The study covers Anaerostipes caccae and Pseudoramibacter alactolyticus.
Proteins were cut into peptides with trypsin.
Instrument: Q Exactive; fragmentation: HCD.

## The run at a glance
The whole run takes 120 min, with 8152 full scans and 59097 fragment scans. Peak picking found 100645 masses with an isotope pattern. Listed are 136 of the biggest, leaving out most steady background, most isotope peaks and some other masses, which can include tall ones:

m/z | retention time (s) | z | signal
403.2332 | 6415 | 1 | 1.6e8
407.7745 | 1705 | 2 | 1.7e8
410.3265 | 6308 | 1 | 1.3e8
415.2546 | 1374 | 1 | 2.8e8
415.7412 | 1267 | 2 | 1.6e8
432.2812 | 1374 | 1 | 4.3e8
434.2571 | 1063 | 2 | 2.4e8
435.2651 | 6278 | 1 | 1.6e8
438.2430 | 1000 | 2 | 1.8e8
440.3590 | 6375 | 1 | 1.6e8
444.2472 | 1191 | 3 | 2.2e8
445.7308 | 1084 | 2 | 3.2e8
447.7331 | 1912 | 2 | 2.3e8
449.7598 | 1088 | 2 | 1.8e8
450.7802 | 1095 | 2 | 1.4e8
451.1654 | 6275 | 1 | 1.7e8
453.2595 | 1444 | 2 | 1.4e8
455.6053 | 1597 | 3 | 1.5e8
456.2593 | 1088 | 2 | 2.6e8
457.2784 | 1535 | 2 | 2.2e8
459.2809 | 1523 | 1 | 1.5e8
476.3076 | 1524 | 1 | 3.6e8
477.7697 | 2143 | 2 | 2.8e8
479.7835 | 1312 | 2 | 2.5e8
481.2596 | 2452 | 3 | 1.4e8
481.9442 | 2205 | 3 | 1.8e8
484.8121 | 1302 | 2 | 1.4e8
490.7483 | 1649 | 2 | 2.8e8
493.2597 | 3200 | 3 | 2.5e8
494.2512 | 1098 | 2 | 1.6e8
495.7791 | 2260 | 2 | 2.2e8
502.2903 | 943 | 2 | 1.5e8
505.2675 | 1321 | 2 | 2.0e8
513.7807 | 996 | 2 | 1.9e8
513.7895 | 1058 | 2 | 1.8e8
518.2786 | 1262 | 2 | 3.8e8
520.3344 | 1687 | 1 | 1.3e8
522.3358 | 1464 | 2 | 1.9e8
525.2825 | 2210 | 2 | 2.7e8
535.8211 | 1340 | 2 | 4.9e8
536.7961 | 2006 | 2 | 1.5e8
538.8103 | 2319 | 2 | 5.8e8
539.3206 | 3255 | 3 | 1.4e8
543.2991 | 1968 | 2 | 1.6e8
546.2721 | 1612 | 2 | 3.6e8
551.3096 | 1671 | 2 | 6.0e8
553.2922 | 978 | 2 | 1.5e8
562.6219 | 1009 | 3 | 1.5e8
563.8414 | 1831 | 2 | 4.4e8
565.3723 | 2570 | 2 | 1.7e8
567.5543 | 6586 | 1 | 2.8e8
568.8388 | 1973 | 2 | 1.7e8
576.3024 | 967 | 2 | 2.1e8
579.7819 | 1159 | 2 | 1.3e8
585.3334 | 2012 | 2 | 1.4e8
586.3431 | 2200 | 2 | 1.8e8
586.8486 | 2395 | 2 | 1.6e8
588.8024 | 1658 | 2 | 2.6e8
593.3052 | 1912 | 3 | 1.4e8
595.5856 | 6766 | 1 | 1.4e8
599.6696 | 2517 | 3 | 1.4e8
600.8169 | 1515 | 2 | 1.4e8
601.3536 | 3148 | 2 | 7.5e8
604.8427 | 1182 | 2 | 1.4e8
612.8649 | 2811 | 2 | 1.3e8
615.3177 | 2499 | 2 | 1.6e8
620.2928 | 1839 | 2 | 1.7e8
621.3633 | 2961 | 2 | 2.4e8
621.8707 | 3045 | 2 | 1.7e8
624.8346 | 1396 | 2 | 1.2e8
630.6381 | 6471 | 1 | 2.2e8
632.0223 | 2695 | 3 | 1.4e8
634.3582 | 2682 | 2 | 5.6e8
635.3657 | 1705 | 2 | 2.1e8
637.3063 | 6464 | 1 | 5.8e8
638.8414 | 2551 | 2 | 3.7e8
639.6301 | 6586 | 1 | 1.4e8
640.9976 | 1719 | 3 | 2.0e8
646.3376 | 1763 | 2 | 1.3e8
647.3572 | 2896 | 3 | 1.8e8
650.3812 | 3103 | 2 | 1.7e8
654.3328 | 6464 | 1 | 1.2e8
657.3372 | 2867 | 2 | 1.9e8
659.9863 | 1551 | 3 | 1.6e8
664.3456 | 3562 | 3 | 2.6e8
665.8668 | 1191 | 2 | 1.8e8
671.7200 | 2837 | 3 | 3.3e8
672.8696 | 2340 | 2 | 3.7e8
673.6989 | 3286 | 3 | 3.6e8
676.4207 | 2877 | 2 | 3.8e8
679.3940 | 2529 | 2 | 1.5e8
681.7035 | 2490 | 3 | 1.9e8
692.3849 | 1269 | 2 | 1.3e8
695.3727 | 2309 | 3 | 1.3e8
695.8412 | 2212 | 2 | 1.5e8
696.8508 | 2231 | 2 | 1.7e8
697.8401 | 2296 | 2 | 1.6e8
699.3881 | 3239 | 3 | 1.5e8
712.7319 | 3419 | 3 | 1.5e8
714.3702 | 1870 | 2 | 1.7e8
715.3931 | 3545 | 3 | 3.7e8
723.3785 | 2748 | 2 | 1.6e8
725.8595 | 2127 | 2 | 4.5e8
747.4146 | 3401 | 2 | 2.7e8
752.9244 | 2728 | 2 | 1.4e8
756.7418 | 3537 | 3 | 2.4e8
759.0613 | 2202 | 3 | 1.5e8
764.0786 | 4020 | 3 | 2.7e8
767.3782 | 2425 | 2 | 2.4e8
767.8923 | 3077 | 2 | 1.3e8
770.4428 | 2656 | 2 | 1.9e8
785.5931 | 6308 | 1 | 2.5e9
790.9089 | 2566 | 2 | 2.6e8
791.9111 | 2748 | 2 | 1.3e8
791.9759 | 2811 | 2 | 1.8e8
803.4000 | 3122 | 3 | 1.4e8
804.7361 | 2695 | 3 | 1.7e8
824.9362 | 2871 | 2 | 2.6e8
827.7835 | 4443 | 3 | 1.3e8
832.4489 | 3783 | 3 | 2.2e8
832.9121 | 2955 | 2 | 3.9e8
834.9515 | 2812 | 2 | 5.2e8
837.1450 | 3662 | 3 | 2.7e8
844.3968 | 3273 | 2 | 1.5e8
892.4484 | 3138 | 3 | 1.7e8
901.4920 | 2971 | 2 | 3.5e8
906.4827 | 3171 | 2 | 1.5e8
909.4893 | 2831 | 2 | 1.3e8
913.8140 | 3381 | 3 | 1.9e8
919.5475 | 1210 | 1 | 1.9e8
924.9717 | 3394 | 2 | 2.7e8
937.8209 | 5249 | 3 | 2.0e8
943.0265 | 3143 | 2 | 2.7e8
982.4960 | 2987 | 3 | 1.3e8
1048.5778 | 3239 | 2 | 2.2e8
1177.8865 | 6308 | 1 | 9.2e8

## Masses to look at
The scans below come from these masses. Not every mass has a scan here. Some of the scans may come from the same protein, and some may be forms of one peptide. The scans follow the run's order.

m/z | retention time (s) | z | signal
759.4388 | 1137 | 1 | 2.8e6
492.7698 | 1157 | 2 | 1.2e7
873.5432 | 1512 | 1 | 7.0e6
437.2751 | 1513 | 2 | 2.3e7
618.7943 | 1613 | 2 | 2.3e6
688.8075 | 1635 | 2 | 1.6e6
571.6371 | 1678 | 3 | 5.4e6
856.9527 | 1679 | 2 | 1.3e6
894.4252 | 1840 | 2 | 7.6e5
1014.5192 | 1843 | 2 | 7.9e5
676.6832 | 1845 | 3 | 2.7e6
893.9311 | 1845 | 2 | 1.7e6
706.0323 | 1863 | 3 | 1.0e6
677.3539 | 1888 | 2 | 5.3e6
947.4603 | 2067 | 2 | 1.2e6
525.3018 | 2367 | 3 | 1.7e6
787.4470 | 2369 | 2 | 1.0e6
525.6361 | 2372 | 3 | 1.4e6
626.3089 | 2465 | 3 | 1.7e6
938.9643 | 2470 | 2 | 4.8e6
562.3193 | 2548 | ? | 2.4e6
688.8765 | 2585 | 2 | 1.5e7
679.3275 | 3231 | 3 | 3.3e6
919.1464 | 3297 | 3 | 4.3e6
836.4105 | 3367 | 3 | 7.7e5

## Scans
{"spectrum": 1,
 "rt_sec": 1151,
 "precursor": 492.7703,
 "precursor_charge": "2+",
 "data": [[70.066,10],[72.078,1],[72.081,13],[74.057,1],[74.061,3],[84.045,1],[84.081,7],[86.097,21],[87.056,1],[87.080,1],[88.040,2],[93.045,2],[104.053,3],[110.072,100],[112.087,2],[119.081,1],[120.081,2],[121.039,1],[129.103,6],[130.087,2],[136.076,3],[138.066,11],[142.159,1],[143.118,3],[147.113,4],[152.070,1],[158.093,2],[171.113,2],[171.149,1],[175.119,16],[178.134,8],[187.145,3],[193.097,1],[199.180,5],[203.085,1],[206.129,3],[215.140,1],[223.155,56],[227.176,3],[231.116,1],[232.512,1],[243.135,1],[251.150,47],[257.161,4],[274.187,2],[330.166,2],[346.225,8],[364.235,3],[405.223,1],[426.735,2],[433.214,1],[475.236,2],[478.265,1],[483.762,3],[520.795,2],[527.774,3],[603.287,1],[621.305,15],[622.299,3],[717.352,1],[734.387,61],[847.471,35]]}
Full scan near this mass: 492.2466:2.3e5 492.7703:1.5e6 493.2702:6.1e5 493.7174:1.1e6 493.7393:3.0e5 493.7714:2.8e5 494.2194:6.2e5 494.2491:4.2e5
Peptide call: HLIESMVR
Probability: 0.99
From: Glutamine--fructose-6-phosphate aminotransferase [isomerizing] (glmS, B0MBM7, Anaerostipes caccae)
Marked peaks: 175.119 is y1; 274.187 is y2; 621.305 is y5; 734.387 is y6; 847.471 is y7; 251.150 is b2; 364.235 is b3; 158.093 is y1-17; 257.161 is y2-17; 475.236 is y4-17; 603.287 is y5-18; 346.225 is b3-18; 223.155 is a2; 483.762 is parent-18(2+); 199.180 is int LI-28; 215.140 is int IE-28; 227.176 is int LI; 231.116 is int MV; 243.135 is int IE; 330.166 is int IES; 72.081 is immonium V; 84.045 is immonium E-18; 86.097 is immonium L/I; 104.053 is immonium M; 110.072 is immonium H; 112.087 is immonium R-17

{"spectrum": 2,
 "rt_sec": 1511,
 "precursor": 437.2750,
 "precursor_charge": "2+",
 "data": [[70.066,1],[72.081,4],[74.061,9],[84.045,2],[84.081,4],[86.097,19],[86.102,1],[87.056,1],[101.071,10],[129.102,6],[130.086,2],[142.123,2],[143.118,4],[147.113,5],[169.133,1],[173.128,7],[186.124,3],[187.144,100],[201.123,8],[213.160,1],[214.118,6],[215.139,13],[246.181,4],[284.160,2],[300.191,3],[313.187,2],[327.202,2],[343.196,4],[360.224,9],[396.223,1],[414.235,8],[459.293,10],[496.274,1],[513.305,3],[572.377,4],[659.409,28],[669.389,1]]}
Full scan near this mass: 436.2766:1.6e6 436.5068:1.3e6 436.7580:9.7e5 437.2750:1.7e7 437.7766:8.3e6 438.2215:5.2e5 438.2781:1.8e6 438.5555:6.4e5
Peptide call: TLSIVNVK
Probability: 0.99
From: Glutamine--fructose-6-phosphate aminotransferase [isomerizing] (glmS, B0MBM7, Anaerostipes caccae)
Marked peaks: 147.113 is y1; 246.181 is y2; 360.224 is y3; 459.293 is y4; 572.377 is y5; 659.409 is y6; 215.139 is b2; 129.102 is y1-18; 130.086 is y1-17; 343.196 is y3-17; 284.160 is b3-18; 74.061 is a1; 187.144 is a2; 173.128 is int LS-28; 186.124 is int VN-28; 201.123 is int LS; 213.160 is int IV; 214.118 is int VN; 300.191 is int SIV; 313.187 is int VNV; 327.202 is int IVN; 414.235 is int SIVN; 72.081 is immonium V; 84.081 is immonium K-17; 86.097 is immonium L/I; 87.056 is immonium N

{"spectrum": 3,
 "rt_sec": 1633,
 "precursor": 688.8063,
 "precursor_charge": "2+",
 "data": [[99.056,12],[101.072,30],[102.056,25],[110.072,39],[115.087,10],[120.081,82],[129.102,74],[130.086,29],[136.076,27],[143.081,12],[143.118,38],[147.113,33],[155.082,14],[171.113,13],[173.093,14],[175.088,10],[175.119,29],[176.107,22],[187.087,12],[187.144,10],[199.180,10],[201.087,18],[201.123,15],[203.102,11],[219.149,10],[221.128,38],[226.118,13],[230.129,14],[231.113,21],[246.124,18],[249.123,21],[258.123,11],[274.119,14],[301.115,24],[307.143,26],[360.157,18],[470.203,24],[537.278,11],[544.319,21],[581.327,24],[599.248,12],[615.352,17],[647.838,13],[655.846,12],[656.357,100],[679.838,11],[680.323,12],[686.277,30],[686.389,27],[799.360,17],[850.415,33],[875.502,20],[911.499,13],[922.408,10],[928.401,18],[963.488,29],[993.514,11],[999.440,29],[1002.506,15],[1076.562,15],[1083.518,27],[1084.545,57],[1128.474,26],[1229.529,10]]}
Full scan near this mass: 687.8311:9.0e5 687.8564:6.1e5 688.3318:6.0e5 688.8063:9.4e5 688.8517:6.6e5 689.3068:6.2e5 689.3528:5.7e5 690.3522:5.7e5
Peptide call: FTEAELSEYC(cam)K
Probability: 0.99
From: Glutamine--fructose-6-phosphate aminotransferase [isomerizing] (glmS, B0MBM7, Anaerostipes caccae)
Marked peaks: 147.113 is y1; 307.143 is y2; 470.203 is y3; 599.248 is y4; 686.277 is y5; 799.360 is y6; 928.401 is y7; 999.440 is y8; 1128.474 is y9; 1229.529 is y10; 249.123 is b2; 129.102 is y1-18; 130.086 is y1-17; 231.113 is b2-18; 360.157 is b3-18; 221.128 is a2; 102.056 is immonium E; 120.081 is immonium F; 136.076 is immonium Y

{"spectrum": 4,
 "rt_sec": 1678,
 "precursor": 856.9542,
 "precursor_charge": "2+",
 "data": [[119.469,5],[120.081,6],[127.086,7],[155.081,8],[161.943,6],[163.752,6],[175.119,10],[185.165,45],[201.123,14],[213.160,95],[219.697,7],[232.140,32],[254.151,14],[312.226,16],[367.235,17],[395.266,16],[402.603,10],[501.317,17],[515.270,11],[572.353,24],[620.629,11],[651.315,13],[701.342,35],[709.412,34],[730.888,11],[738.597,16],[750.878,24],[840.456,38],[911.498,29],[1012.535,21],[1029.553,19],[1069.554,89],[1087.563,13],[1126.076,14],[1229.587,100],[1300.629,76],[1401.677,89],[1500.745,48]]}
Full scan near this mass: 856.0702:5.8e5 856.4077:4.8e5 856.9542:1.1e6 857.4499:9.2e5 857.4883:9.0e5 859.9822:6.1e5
Peptide call: VIVTAC(cam)GTAMHAGLVGR
Probability: 0.99
From: Glutamine--fructose-6-phosphate aminotransferase [isomerizing] (glmS, B0MBM7, Anaerostipes caccae)
Marked peaks: 175.119 is y1; 232.140 is y2; 501.317 is y5; 572.353 is y6; 709.412 is y7; 840.456 is y8; 911.498 is y9; 1012.535 is y10; 1069.554 is y11; 1229.587 is y12; 1300.629 is y13; 1401.677 is y14; 701.342 is y14(2+); 1500.745 is y15; 750.878 is y15(2+); 213.160 is b2; 312.226 is b3; 395.266 is b4-18; 185.165 is a2; 201.123 is int VT

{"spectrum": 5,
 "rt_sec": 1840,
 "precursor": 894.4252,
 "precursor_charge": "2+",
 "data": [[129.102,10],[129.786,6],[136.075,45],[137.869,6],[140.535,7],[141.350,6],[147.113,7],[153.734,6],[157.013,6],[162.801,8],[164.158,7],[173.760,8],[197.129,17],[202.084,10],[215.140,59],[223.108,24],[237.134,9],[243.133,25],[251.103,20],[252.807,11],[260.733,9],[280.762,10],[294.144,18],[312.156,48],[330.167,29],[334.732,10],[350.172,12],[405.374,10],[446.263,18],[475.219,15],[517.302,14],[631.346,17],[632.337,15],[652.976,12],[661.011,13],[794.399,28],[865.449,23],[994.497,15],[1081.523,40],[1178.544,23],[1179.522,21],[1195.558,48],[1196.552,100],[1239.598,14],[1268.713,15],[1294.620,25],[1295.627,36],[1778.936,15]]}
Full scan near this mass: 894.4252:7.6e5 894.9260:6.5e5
Peptide call: EISYVN(deam)SEAYNAGELK
Probability: 0.85
From: Glutamine--fructose-6-phosphate aminotransferase [isomerizing] (glmS, B0MBM7, Anaerostipes caccae)
Marked peaks: 147.113 is y1; 446.263 is y4; 517.302 is y5; 631.346 is y6; 794.399 is y7; 865.449 is y8; 994.497 is y9; 1081.523 is y10; 1196.552 is y11; 1295.627 is y12; 243.133 is b2; 330.167 is b3; 129.102 is y1-18; 1178.544 is y11-18; 1179.522 is y11-17; 312.156 is b3-18; 475.219 is b4-18; 215.140 is a2; 223.108 is int SY-28; 251.103 is int SY; 350.172 is int SYV; 136.075 is immonium Y

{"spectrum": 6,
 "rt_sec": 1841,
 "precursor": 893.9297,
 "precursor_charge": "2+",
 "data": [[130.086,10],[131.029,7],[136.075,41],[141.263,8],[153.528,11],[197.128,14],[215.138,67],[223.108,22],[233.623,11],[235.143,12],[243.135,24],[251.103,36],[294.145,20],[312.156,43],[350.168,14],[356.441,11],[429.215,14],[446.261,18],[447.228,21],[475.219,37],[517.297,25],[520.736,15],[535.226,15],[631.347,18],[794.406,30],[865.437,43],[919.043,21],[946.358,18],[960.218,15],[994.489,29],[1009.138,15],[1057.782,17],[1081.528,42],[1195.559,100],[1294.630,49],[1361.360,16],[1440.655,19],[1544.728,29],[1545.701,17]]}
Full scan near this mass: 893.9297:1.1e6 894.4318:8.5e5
Compared with scan 5, this peptide measures about 0.99 Da lighter. Shared peaks include that scan's b2, y4, y5, y6, y7, y8, y9 and y10. Moved by the same mass: scan 5's y11 to 1195.559, y12 to 1294.630.
Peptide call: EISYVNSEAYNAGELK
Probability: 0.99
From: Glutamine--fructose-6-phosphate aminotransferase [isomerizing] (glmS, B0MBM7, Anaerostipes caccae)
Marked peaks: 446.261 is y4; 517.297 is y5; 631.347 is y6; 794.406 is y7; 865.437 is y8; 994.489 is y9; 1081.528 is y10; 1195.559 is y11; 1294.630 is y12; 1544.728 is y14; 243.135 is b2; 130.086 is y1-17; 1440.655 is y13-17; 312.156 is b3-18; 475.219 is b4-18; 215.138 is a2; 223.108 is int SY-28; 251.103 is int SY; 136.075 is immonium Y

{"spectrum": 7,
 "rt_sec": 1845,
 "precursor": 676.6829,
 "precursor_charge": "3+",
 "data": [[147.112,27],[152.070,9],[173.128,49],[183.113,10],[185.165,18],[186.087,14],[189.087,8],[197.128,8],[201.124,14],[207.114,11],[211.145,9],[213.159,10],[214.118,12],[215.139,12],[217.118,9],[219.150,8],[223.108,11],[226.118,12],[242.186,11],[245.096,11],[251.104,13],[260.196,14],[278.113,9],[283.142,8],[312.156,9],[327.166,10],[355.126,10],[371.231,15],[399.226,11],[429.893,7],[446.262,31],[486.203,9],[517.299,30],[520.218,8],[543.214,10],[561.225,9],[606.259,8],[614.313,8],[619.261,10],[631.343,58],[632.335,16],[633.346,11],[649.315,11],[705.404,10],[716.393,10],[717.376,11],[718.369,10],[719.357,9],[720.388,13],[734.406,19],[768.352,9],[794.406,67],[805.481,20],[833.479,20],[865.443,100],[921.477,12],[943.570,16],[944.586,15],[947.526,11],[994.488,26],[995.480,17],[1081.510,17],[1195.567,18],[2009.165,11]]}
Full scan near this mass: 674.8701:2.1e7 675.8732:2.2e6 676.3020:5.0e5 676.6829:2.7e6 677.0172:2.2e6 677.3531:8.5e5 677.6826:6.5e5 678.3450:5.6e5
Against scan 6, the neutral mass is about 241.18 Da heavier. The peaks in common include scan 6's y4, y5, y6, y7, y8, y9, y10 and y11.
Peptide call: LKEISYVNSEAYNAGELK
Probability: 0.99
From: Glutamine--fructose-6-phosphate aminotransferase [isomerizing] (glmS, B0MBM7, Anaerostipes caccae)
Marked peaks: 147.112 is y1; 260.196 is y2; 446.262 is y4; 517.299 is y5; 631.343 is y6; 794.406 is y7; 865.443 is y8; 994.488 is y9; 1081.510 is y10; 1195.567 is y11; 242.186 is b2; 371.231 is b3; 734.406 is b6; 833.479 is b7; 947.526 is b8; 614.313 is y6-17; 716.393 is b6-18; 717.376 is b6-17; 805.481 is a7; 173.128 is int IS-28; 183.113 is int IS-18; 186.087 is int NA; 201.124 is int IS; 214.118 is int VN; 223.108 is int SY-28; 251.104 is int SY; 278.113 is int YN

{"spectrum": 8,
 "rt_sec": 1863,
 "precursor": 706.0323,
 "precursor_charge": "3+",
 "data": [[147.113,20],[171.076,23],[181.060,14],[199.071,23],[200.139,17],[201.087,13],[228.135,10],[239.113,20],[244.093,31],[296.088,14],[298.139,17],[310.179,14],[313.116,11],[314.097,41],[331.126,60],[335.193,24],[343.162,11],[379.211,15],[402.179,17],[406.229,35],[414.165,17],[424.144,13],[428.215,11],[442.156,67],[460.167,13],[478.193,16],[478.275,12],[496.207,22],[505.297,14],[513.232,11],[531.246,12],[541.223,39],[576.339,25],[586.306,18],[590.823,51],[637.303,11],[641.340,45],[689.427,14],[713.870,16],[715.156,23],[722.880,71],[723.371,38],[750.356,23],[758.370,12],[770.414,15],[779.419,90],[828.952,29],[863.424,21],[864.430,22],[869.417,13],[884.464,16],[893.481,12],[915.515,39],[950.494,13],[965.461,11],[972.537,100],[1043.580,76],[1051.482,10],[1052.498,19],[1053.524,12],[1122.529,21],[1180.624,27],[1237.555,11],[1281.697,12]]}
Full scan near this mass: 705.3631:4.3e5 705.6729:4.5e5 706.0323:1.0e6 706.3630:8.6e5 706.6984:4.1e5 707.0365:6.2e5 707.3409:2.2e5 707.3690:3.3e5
Peptide call: ESDQVLYTHAGPEIAVASTK
Probability: 0.90
From: Glutamine--fructose-6-phosphate aminotransferase [isomerizing] (glmS, B0MBM7, Anaerostipes caccae)
Marked peaks: 147.113 is y1; 335.193 is y3; 406.229 is y4; 505.297 is y5; 576.339 is y6; 689.427 is y7; 915.515 is y9; 972.537 is y10; 1043.580 is y11; 1180.624 is y12; 590.823 is y12(2+); 1281.697 is y13; 641.340 is y13(2+); 722.880 is y14(2+); 779.419 is y15(2+); 828.952 is y16(2+); 950.494 is y18(2+); 460.167 is b4; 713.870 is y14-18(2+); 770.414 is y15-18(2+); 884.464 is y17-17(2+); 199.071 is b2-18; 314.097 is b3-18; 442.156 is b4-18; 541.223 is b5-18; 200.139 is int QV-28; 228.135 is int QV; 239.113 is int TH; 244.093 is int DQ; 313.116 is int SDQ-18; 331.126 is int SDQ; 343.162 is int DQV; 402.179 is int YTH

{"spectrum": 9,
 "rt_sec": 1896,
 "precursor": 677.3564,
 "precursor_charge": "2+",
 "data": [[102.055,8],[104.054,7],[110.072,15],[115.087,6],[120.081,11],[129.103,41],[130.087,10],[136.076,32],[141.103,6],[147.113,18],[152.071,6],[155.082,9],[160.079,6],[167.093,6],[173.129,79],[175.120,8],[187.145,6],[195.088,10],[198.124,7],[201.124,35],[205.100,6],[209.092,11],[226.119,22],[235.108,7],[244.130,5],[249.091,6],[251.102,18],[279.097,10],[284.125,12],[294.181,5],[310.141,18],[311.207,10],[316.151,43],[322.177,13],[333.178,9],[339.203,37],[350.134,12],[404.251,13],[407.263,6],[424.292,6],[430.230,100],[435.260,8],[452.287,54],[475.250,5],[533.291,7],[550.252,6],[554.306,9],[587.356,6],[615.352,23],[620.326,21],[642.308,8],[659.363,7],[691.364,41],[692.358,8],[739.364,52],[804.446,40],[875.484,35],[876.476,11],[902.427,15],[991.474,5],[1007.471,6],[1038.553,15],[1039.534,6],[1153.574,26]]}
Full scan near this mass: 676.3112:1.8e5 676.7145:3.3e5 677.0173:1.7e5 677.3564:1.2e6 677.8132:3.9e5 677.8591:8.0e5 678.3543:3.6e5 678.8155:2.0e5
Peptide call: SLDYAIASEGSLK
Probability: 0.90
From: Glutamine--fructose-6-phosphate aminotransferase [isomerizing] (glmS, B0MBM7, Anaerostipes caccae)
Marked peaks: 147.113 is y1; 404.251 is y4; 533.291 is y5; 620.326 is y6; 691.364 is y7; 804.446 is y8; 875.484 is y9; 1038.553 is y10; 1153.574 is y11; 201.124 is b2; 316.151 is b3; 550.252 is b5; 1007.471 is b10; 129.103 is y1-18; 130.087 is y1-17; 173.129 is a2; 350.134 is int DYA; 102.055 is immonium E; 136.076 is immonium Y

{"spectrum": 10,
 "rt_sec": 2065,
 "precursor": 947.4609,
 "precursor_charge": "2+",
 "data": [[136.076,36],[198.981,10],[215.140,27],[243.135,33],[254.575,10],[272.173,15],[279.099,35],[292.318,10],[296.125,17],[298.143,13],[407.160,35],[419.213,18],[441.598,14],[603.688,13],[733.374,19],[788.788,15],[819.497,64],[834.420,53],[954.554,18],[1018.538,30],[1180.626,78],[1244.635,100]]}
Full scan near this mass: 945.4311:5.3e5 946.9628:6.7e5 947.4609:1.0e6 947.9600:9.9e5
Peptide call: EIYDQPEALTNTVM(ox)PR isolated at M+1
Probability: 0.90
From: Glutamine--fructose-6-phosphate aminotransferase [isomerizing] (glmS, B0MBM7, Anaerostipes caccae)
Marked peaks: 272.173 is y2; 419.213 is y3; 733.374 is y6; 834.420 is y7; 1018.538 is y9; 1244.635 is y11; 243.135 is b2; 215.140 is a2; 279.099 is int YD; 298.143 is int PEA; 407.160 is int YDQ; 136.076 is immonium Y

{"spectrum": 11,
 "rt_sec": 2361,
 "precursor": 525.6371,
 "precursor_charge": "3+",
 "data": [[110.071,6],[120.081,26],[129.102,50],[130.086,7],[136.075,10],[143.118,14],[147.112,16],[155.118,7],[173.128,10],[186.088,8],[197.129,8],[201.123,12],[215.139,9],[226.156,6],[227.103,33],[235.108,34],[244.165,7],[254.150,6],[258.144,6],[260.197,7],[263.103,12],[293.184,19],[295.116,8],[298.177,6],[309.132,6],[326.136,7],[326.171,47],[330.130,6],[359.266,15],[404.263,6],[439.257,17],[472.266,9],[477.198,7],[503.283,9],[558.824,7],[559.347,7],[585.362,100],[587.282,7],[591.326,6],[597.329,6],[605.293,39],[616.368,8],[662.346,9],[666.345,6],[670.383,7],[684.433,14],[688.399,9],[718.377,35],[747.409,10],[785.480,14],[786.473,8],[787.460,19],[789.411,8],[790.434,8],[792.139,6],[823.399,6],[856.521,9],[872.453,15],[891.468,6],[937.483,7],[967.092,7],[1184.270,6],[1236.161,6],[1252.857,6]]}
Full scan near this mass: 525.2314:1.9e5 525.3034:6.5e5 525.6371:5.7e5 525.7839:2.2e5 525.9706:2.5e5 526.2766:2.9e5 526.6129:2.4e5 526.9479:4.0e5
Peptide call: KFEEAIATVPEVLK isolated at M+1
Probability: 0.99
From: Glutamine--fructose-6-phosphate aminotransferase [isomerizing] (glmS, B0MBM7, Anaerostipes caccae)
Marked peaks: 147.112 is y1; 260.197 is y2; 359.266 is y3; 585.362 is y5; 293.184 is y5(2+); 684.433 is y6; 785.480 is y7; 856.521 is y8; 605.293 is b5; 718.377 is b6; 789.411 is b7; 129.102 is y1-18; 130.086 is y1-17; 587.282 is b5-18; 872.453 is b8-18; 298.177 is int TVP; 326.171 is int VPE; 330.130 is int EEA; 439.257 is int PEVL; 477.198 is int FEEA; 120.081 is immonium F

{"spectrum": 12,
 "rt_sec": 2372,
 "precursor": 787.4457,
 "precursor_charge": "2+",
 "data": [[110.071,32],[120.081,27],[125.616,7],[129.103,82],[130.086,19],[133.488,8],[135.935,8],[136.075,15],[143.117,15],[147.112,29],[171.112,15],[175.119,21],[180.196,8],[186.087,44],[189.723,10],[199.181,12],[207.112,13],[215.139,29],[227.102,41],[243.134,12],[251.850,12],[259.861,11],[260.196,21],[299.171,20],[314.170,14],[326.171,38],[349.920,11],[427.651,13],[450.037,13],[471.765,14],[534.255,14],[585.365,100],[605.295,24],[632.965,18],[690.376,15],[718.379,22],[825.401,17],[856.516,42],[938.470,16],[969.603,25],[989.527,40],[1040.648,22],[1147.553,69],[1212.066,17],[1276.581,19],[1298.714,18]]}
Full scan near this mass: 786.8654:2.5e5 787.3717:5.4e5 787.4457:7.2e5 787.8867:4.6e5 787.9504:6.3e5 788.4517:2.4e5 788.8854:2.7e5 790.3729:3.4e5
Peptide call: KFEEAIATVPEVLK
Probability: 0.99
From: Glutamine--fructose-6-phosphate aminotransferase [isomerizing] (glmS, B0MBM7, Anaerostipes caccae)
Marked peaks: 147.112 is y1; 260.196 is y2; 585.365 is y5; 856.516 is y8; 969.603 is y9; 1040.648 is y10; 1298.714 is y12; 534.255 is b4; 605.295 is b5; 718.379 is b6; 989.527 is b9; 129.103 is y1-18; 130.086 is y1-17; 314.170 is int EAI; 326.171 is int VPE; 120.081 is immonium F

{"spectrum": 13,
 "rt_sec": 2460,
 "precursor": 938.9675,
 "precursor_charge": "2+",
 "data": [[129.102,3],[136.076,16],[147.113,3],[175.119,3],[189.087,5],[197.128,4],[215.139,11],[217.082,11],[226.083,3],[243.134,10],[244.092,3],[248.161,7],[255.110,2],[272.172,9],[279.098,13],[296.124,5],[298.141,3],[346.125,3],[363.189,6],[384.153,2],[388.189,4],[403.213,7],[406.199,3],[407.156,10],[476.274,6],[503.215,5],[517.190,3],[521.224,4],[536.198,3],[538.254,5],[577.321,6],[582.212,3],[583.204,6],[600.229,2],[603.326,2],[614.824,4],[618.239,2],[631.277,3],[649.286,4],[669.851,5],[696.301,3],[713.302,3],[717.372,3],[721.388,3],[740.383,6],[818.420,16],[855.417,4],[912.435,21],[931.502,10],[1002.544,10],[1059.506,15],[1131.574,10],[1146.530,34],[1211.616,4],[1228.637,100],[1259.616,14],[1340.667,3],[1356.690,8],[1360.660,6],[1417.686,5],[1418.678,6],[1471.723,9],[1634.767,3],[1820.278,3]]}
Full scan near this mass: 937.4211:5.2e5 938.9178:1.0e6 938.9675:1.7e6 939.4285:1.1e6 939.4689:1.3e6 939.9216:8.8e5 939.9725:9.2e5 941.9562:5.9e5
Peptide call: EIYDQPEALTNTVMPR
Probability: 0.90
From: Glutamine--fructose-6-phosphate aminotransferase [isomerizing] (glmS, B0MBM7, Anaerostipes caccae)
Marked peaks: 175.119 is y1; 272.172 is y2; 403.213 is y3; 603.326 is y5; 717.372 is y6; 818.420 is y7; 931.502 is y8; 1002.544 is y9; 1131.574 is y10; 1228.637 is y11; 614.824 is y11(2+); 1356.690 is y12; 1471.723 is y13; 1634.767 is y14; 243.134 is b2; 406.199 is b3; 521.224 is b4; 649.286 is b5; 1059.506 is b9; 1211.616 is y11-17; 669.851 is y12-18(2+); 388.189 is b3-18; 503.215 is b4-18; 631.277 is b5-18; 215.139 is a2; 244.092 is int DQ; 279.098 is int YD; 298.141 is int PEA; 407.156 is int YDQ; 136.076 is immonium Y

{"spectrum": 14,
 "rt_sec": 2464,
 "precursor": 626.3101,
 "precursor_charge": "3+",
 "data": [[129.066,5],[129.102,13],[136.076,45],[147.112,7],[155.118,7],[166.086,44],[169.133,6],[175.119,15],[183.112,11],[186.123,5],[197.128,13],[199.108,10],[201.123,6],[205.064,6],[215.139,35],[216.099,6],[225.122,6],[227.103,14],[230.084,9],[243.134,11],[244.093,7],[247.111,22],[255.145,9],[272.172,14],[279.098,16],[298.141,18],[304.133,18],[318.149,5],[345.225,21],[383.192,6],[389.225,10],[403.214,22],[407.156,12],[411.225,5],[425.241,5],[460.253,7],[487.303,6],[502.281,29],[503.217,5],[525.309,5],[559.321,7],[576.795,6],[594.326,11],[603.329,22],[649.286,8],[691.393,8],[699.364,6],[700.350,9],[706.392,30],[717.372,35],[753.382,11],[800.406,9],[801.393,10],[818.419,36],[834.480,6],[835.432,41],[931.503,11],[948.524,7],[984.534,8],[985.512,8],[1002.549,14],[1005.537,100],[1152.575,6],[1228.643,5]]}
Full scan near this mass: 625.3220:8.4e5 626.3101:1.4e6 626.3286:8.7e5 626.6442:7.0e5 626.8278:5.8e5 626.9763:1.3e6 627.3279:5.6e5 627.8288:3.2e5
The same neutral mass as scan 13, in a different charge state and at about the same time. The peaks in common include scan 13's y2, y3, y5, y6, y7, y8, y9 and y11.
Peptide call: EIYDQPEALTNTVMPR
Probability: 0.99
From: Glutamine--fructose-6-phosphate aminotransferase [isomerizing] (glmS, B0MBM7, Anaerostipes caccae)
Marked peaks: 175.119 is y1; 272.172 is y2; 403.214 is y3; 502.281 is y4; 603.329 is y5; 717.372 is y6; 818.419 is y7; 931.503 is y8; 1002.549 is y9; 1228.643 is y11; 243.134 is b2; 649.286 is b5; 255.145 is y2-17; 699.364 is y6-18; 700.350 is y6-17; 800.406 is y7-18; 801.393 is y7-17; 984.534 is y9-18; 985.512 is y9-17; 225.122 is b2-18; 503.217 is b4-18; 215.139 is a2; 183.112 is int TV-18; 199.108 is int PE-28; 201.123 is int TV; 216.099 is int TN; 227.103 is int PE; 244.093 is int DQ; 279.098 is int YD; 298.141 is int PEA; 407.156 is int YDQ; 411.225 is int PEAL; 136.076 is immonium Y

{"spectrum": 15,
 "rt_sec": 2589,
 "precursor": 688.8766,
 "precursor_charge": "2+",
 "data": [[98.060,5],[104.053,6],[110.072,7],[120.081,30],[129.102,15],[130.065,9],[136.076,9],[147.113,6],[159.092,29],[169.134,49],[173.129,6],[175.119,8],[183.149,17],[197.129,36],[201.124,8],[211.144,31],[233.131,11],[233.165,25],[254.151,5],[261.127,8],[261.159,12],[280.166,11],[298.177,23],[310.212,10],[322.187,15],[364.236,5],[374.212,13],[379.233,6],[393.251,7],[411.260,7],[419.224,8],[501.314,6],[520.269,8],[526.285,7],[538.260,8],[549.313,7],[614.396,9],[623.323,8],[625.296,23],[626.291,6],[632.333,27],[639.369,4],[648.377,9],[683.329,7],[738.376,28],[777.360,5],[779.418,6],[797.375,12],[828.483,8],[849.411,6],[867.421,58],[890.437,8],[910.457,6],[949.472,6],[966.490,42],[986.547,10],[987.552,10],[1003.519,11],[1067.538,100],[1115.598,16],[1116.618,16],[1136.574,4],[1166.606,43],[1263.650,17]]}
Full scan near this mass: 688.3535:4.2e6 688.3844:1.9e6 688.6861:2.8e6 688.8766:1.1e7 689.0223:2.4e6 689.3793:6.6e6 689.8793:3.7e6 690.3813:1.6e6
Peptide call: IPVTVELSSEFR
Probability: 0.99
From: Glutamine--fructose-6-phosphate aminotransferase [isomerizing] (glmS, B0MBM7, Anaerostipes caccae)
Marked peaks: 175.119 is y1; 322.187 is y2; 538.260 is y4; 625.296 is y5; 738.376 is y6; 867.421 is y7; 966.490 is y8; 1067.538 is y9; 1166.606 is y10; 1263.650 is y11; 632.333 is y11(2+); 211.144 is b2; 310.212 is b3; 411.260 is b4; 639.369 is b6; 849.411 is y7-18; 623.323 is y11-18(2+); 393.251 is b4-18; 183.149 is a2; 169.134 is int PV-28; 173.129 is int VT-28; 197.129 is int PV; 201.124 is int VT; 280.166 is int PVT-18; 298.177 is int PVT; 526.285 is int PVTVE; 120.081 is immonium F

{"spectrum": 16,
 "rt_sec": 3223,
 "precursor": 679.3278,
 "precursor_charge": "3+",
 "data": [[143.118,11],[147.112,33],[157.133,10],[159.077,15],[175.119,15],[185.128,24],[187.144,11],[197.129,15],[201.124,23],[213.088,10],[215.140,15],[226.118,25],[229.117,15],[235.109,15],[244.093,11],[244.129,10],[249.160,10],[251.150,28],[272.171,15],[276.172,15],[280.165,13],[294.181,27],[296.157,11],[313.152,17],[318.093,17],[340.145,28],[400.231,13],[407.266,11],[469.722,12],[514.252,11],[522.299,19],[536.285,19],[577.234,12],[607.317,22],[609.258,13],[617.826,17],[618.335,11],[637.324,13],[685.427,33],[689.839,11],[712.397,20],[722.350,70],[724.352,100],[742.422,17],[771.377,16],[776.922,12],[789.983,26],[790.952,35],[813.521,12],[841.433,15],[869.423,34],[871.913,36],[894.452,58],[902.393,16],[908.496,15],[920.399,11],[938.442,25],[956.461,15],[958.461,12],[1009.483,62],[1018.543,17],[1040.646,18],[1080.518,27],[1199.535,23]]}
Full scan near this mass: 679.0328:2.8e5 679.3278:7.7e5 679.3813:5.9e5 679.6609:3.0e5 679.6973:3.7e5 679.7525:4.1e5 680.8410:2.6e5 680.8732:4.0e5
Peptide call: LHN(deam)GLADFSADGISDDLFK
Probability: 0.95
From: Glutamine--fructose-6-phosphate aminotransferase [isomerizing] (glmS, B0MBM7, Anaerostipes caccae)
Marked peaks: 147.112 is y1; 294.181 is y2; 407.266 is y3; 522.299 is y4; 637.324 is y5; 724.352 is y6; 894.452 is y8; 1009.483 is y9; 1080.518 is y10; 251.150 is b2; 536.285 is b5; 607.317 is b6; 722.350 is b7; 869.423 is b8; 956.461 is b9; 514.252 is b10(2+); 1199.535 is b12; 871.913 is b17(2+); 276.172 is y2-18; 938.442 is b9-18; 469.722 is b9-18(2+); 157.133 is int LA-28; 159.077 is int SA; 185.128 is int LA; 201.124 is int IS; 229.117 is int DL; 235.109 is int FS; 244.093 is int ADG; 318.093 is int SDD

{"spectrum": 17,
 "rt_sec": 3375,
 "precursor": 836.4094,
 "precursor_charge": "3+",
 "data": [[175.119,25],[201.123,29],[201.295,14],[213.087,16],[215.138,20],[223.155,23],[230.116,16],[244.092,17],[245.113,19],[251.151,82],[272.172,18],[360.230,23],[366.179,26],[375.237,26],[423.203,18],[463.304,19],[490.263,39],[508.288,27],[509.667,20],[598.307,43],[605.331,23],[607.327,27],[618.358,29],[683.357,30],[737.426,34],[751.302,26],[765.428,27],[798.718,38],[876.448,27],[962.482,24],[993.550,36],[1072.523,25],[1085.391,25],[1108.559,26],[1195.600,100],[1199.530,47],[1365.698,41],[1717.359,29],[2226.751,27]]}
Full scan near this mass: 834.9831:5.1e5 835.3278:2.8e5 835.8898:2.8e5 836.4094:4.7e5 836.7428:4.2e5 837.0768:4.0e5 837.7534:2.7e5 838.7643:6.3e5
Relative to scan 16, the neutral mass is about 471.24 Da heavier. Recurring here: scan 16's b2, b6 and b12. Shifted by that mass: scan 16's y1 to 618.358 (y5 here), y2 to 765.428 (y6 here), y4 to 993.550 (y8 here), y5 to 1108.559 (y9 here), y6 to 1195.600 (y10 here).
Peptide call: LHN(deam)GLADFSADGISDDLFKDISR
Probability: 0.98
From: Glutamine--fructose-6-phosphate aminotransferase [isomerizing] (glmS, B0MBM7, Anaerostipes caccae)
Marked peaks: 175.119 is y1; 375.237 is y3; 490.263 is y4; 618.358 is y5; 765.428 is y6; 993.550 is y8; 1108.559 is y9; 1195.600 is y10; 598.307 is y10(2+); 1365.698 is y12; 683.357 is y12(2+); 798.718 is y22(3+); 251.151 is b2; 366.179 is b3; 423.203 is b4; 607.327 is b6; 1199.530 is b12; 223.155 is a2; 201.123 is int IS; 244.092 is int ADG

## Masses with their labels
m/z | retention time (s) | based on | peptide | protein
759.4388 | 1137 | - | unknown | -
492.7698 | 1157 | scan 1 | HLIESMVR | glmS
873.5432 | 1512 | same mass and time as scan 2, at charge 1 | TLSIVNVK | glmS
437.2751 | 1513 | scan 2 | TLSIVNVK | glmS
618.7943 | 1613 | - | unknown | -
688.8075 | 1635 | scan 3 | FTEAELSEYC(cam)K | glmS
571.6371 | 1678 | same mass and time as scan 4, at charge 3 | VIVTAC(cam)GTAMHAGLVGR | glmS
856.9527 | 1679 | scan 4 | VIVTAC(cam)GTAMHAGLVGR | glmS
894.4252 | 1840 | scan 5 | EISYVN(deam)SEAYNAGELK | glmS
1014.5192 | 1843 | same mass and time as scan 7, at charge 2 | LKEISYVNSEAYNAGELK | glmS
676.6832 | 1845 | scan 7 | LKEISYVNSEAYNAGELK | glmS
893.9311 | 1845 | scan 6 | EISYVNSEAYNAGELK | glmS
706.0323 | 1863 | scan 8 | ESDQVLYTHAGPEIAVASTK | glmS
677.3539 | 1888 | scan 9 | SLDYAIASEGSLK | glmS
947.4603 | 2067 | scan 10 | EIYDQPEALTNTVM(ox)PR isolated at M+1 | glmS
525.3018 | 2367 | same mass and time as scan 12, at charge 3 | KFEEAIATVPEVLK | glmS
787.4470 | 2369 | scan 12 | KFEEAIATVPEVLK | glmS
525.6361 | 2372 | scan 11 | KFEEAIATVPEVLK isolated at M+1 | glmS
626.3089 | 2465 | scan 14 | EIYDQPEALTNTVMPR | glmS
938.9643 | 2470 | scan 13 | EIYDQPEALTNTVMPR | glmS
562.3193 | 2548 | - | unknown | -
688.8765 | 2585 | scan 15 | IPVTVELSSEFR | glmS
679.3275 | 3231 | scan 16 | LHN(deam)GLADFSADGISDDLFK | glmS
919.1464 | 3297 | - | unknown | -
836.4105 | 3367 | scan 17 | LHN(deam)GLADFSADGISDDLFKDISR | glmS

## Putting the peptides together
- Scans 1, 2, 3, 4, 5, 6, 7, 8, 9, 10, 11, 12, 13, 14, 15, 16 and 17: 13 peptides of Glutamine--fructose-6-phosphate aminotransferase [isomerizing] (glmS, B0MBM7, Anaerostipes caccae). These scans cover residues 254-329, 367-374, 381-400, 423-447 and 471-501 of its 606 residues.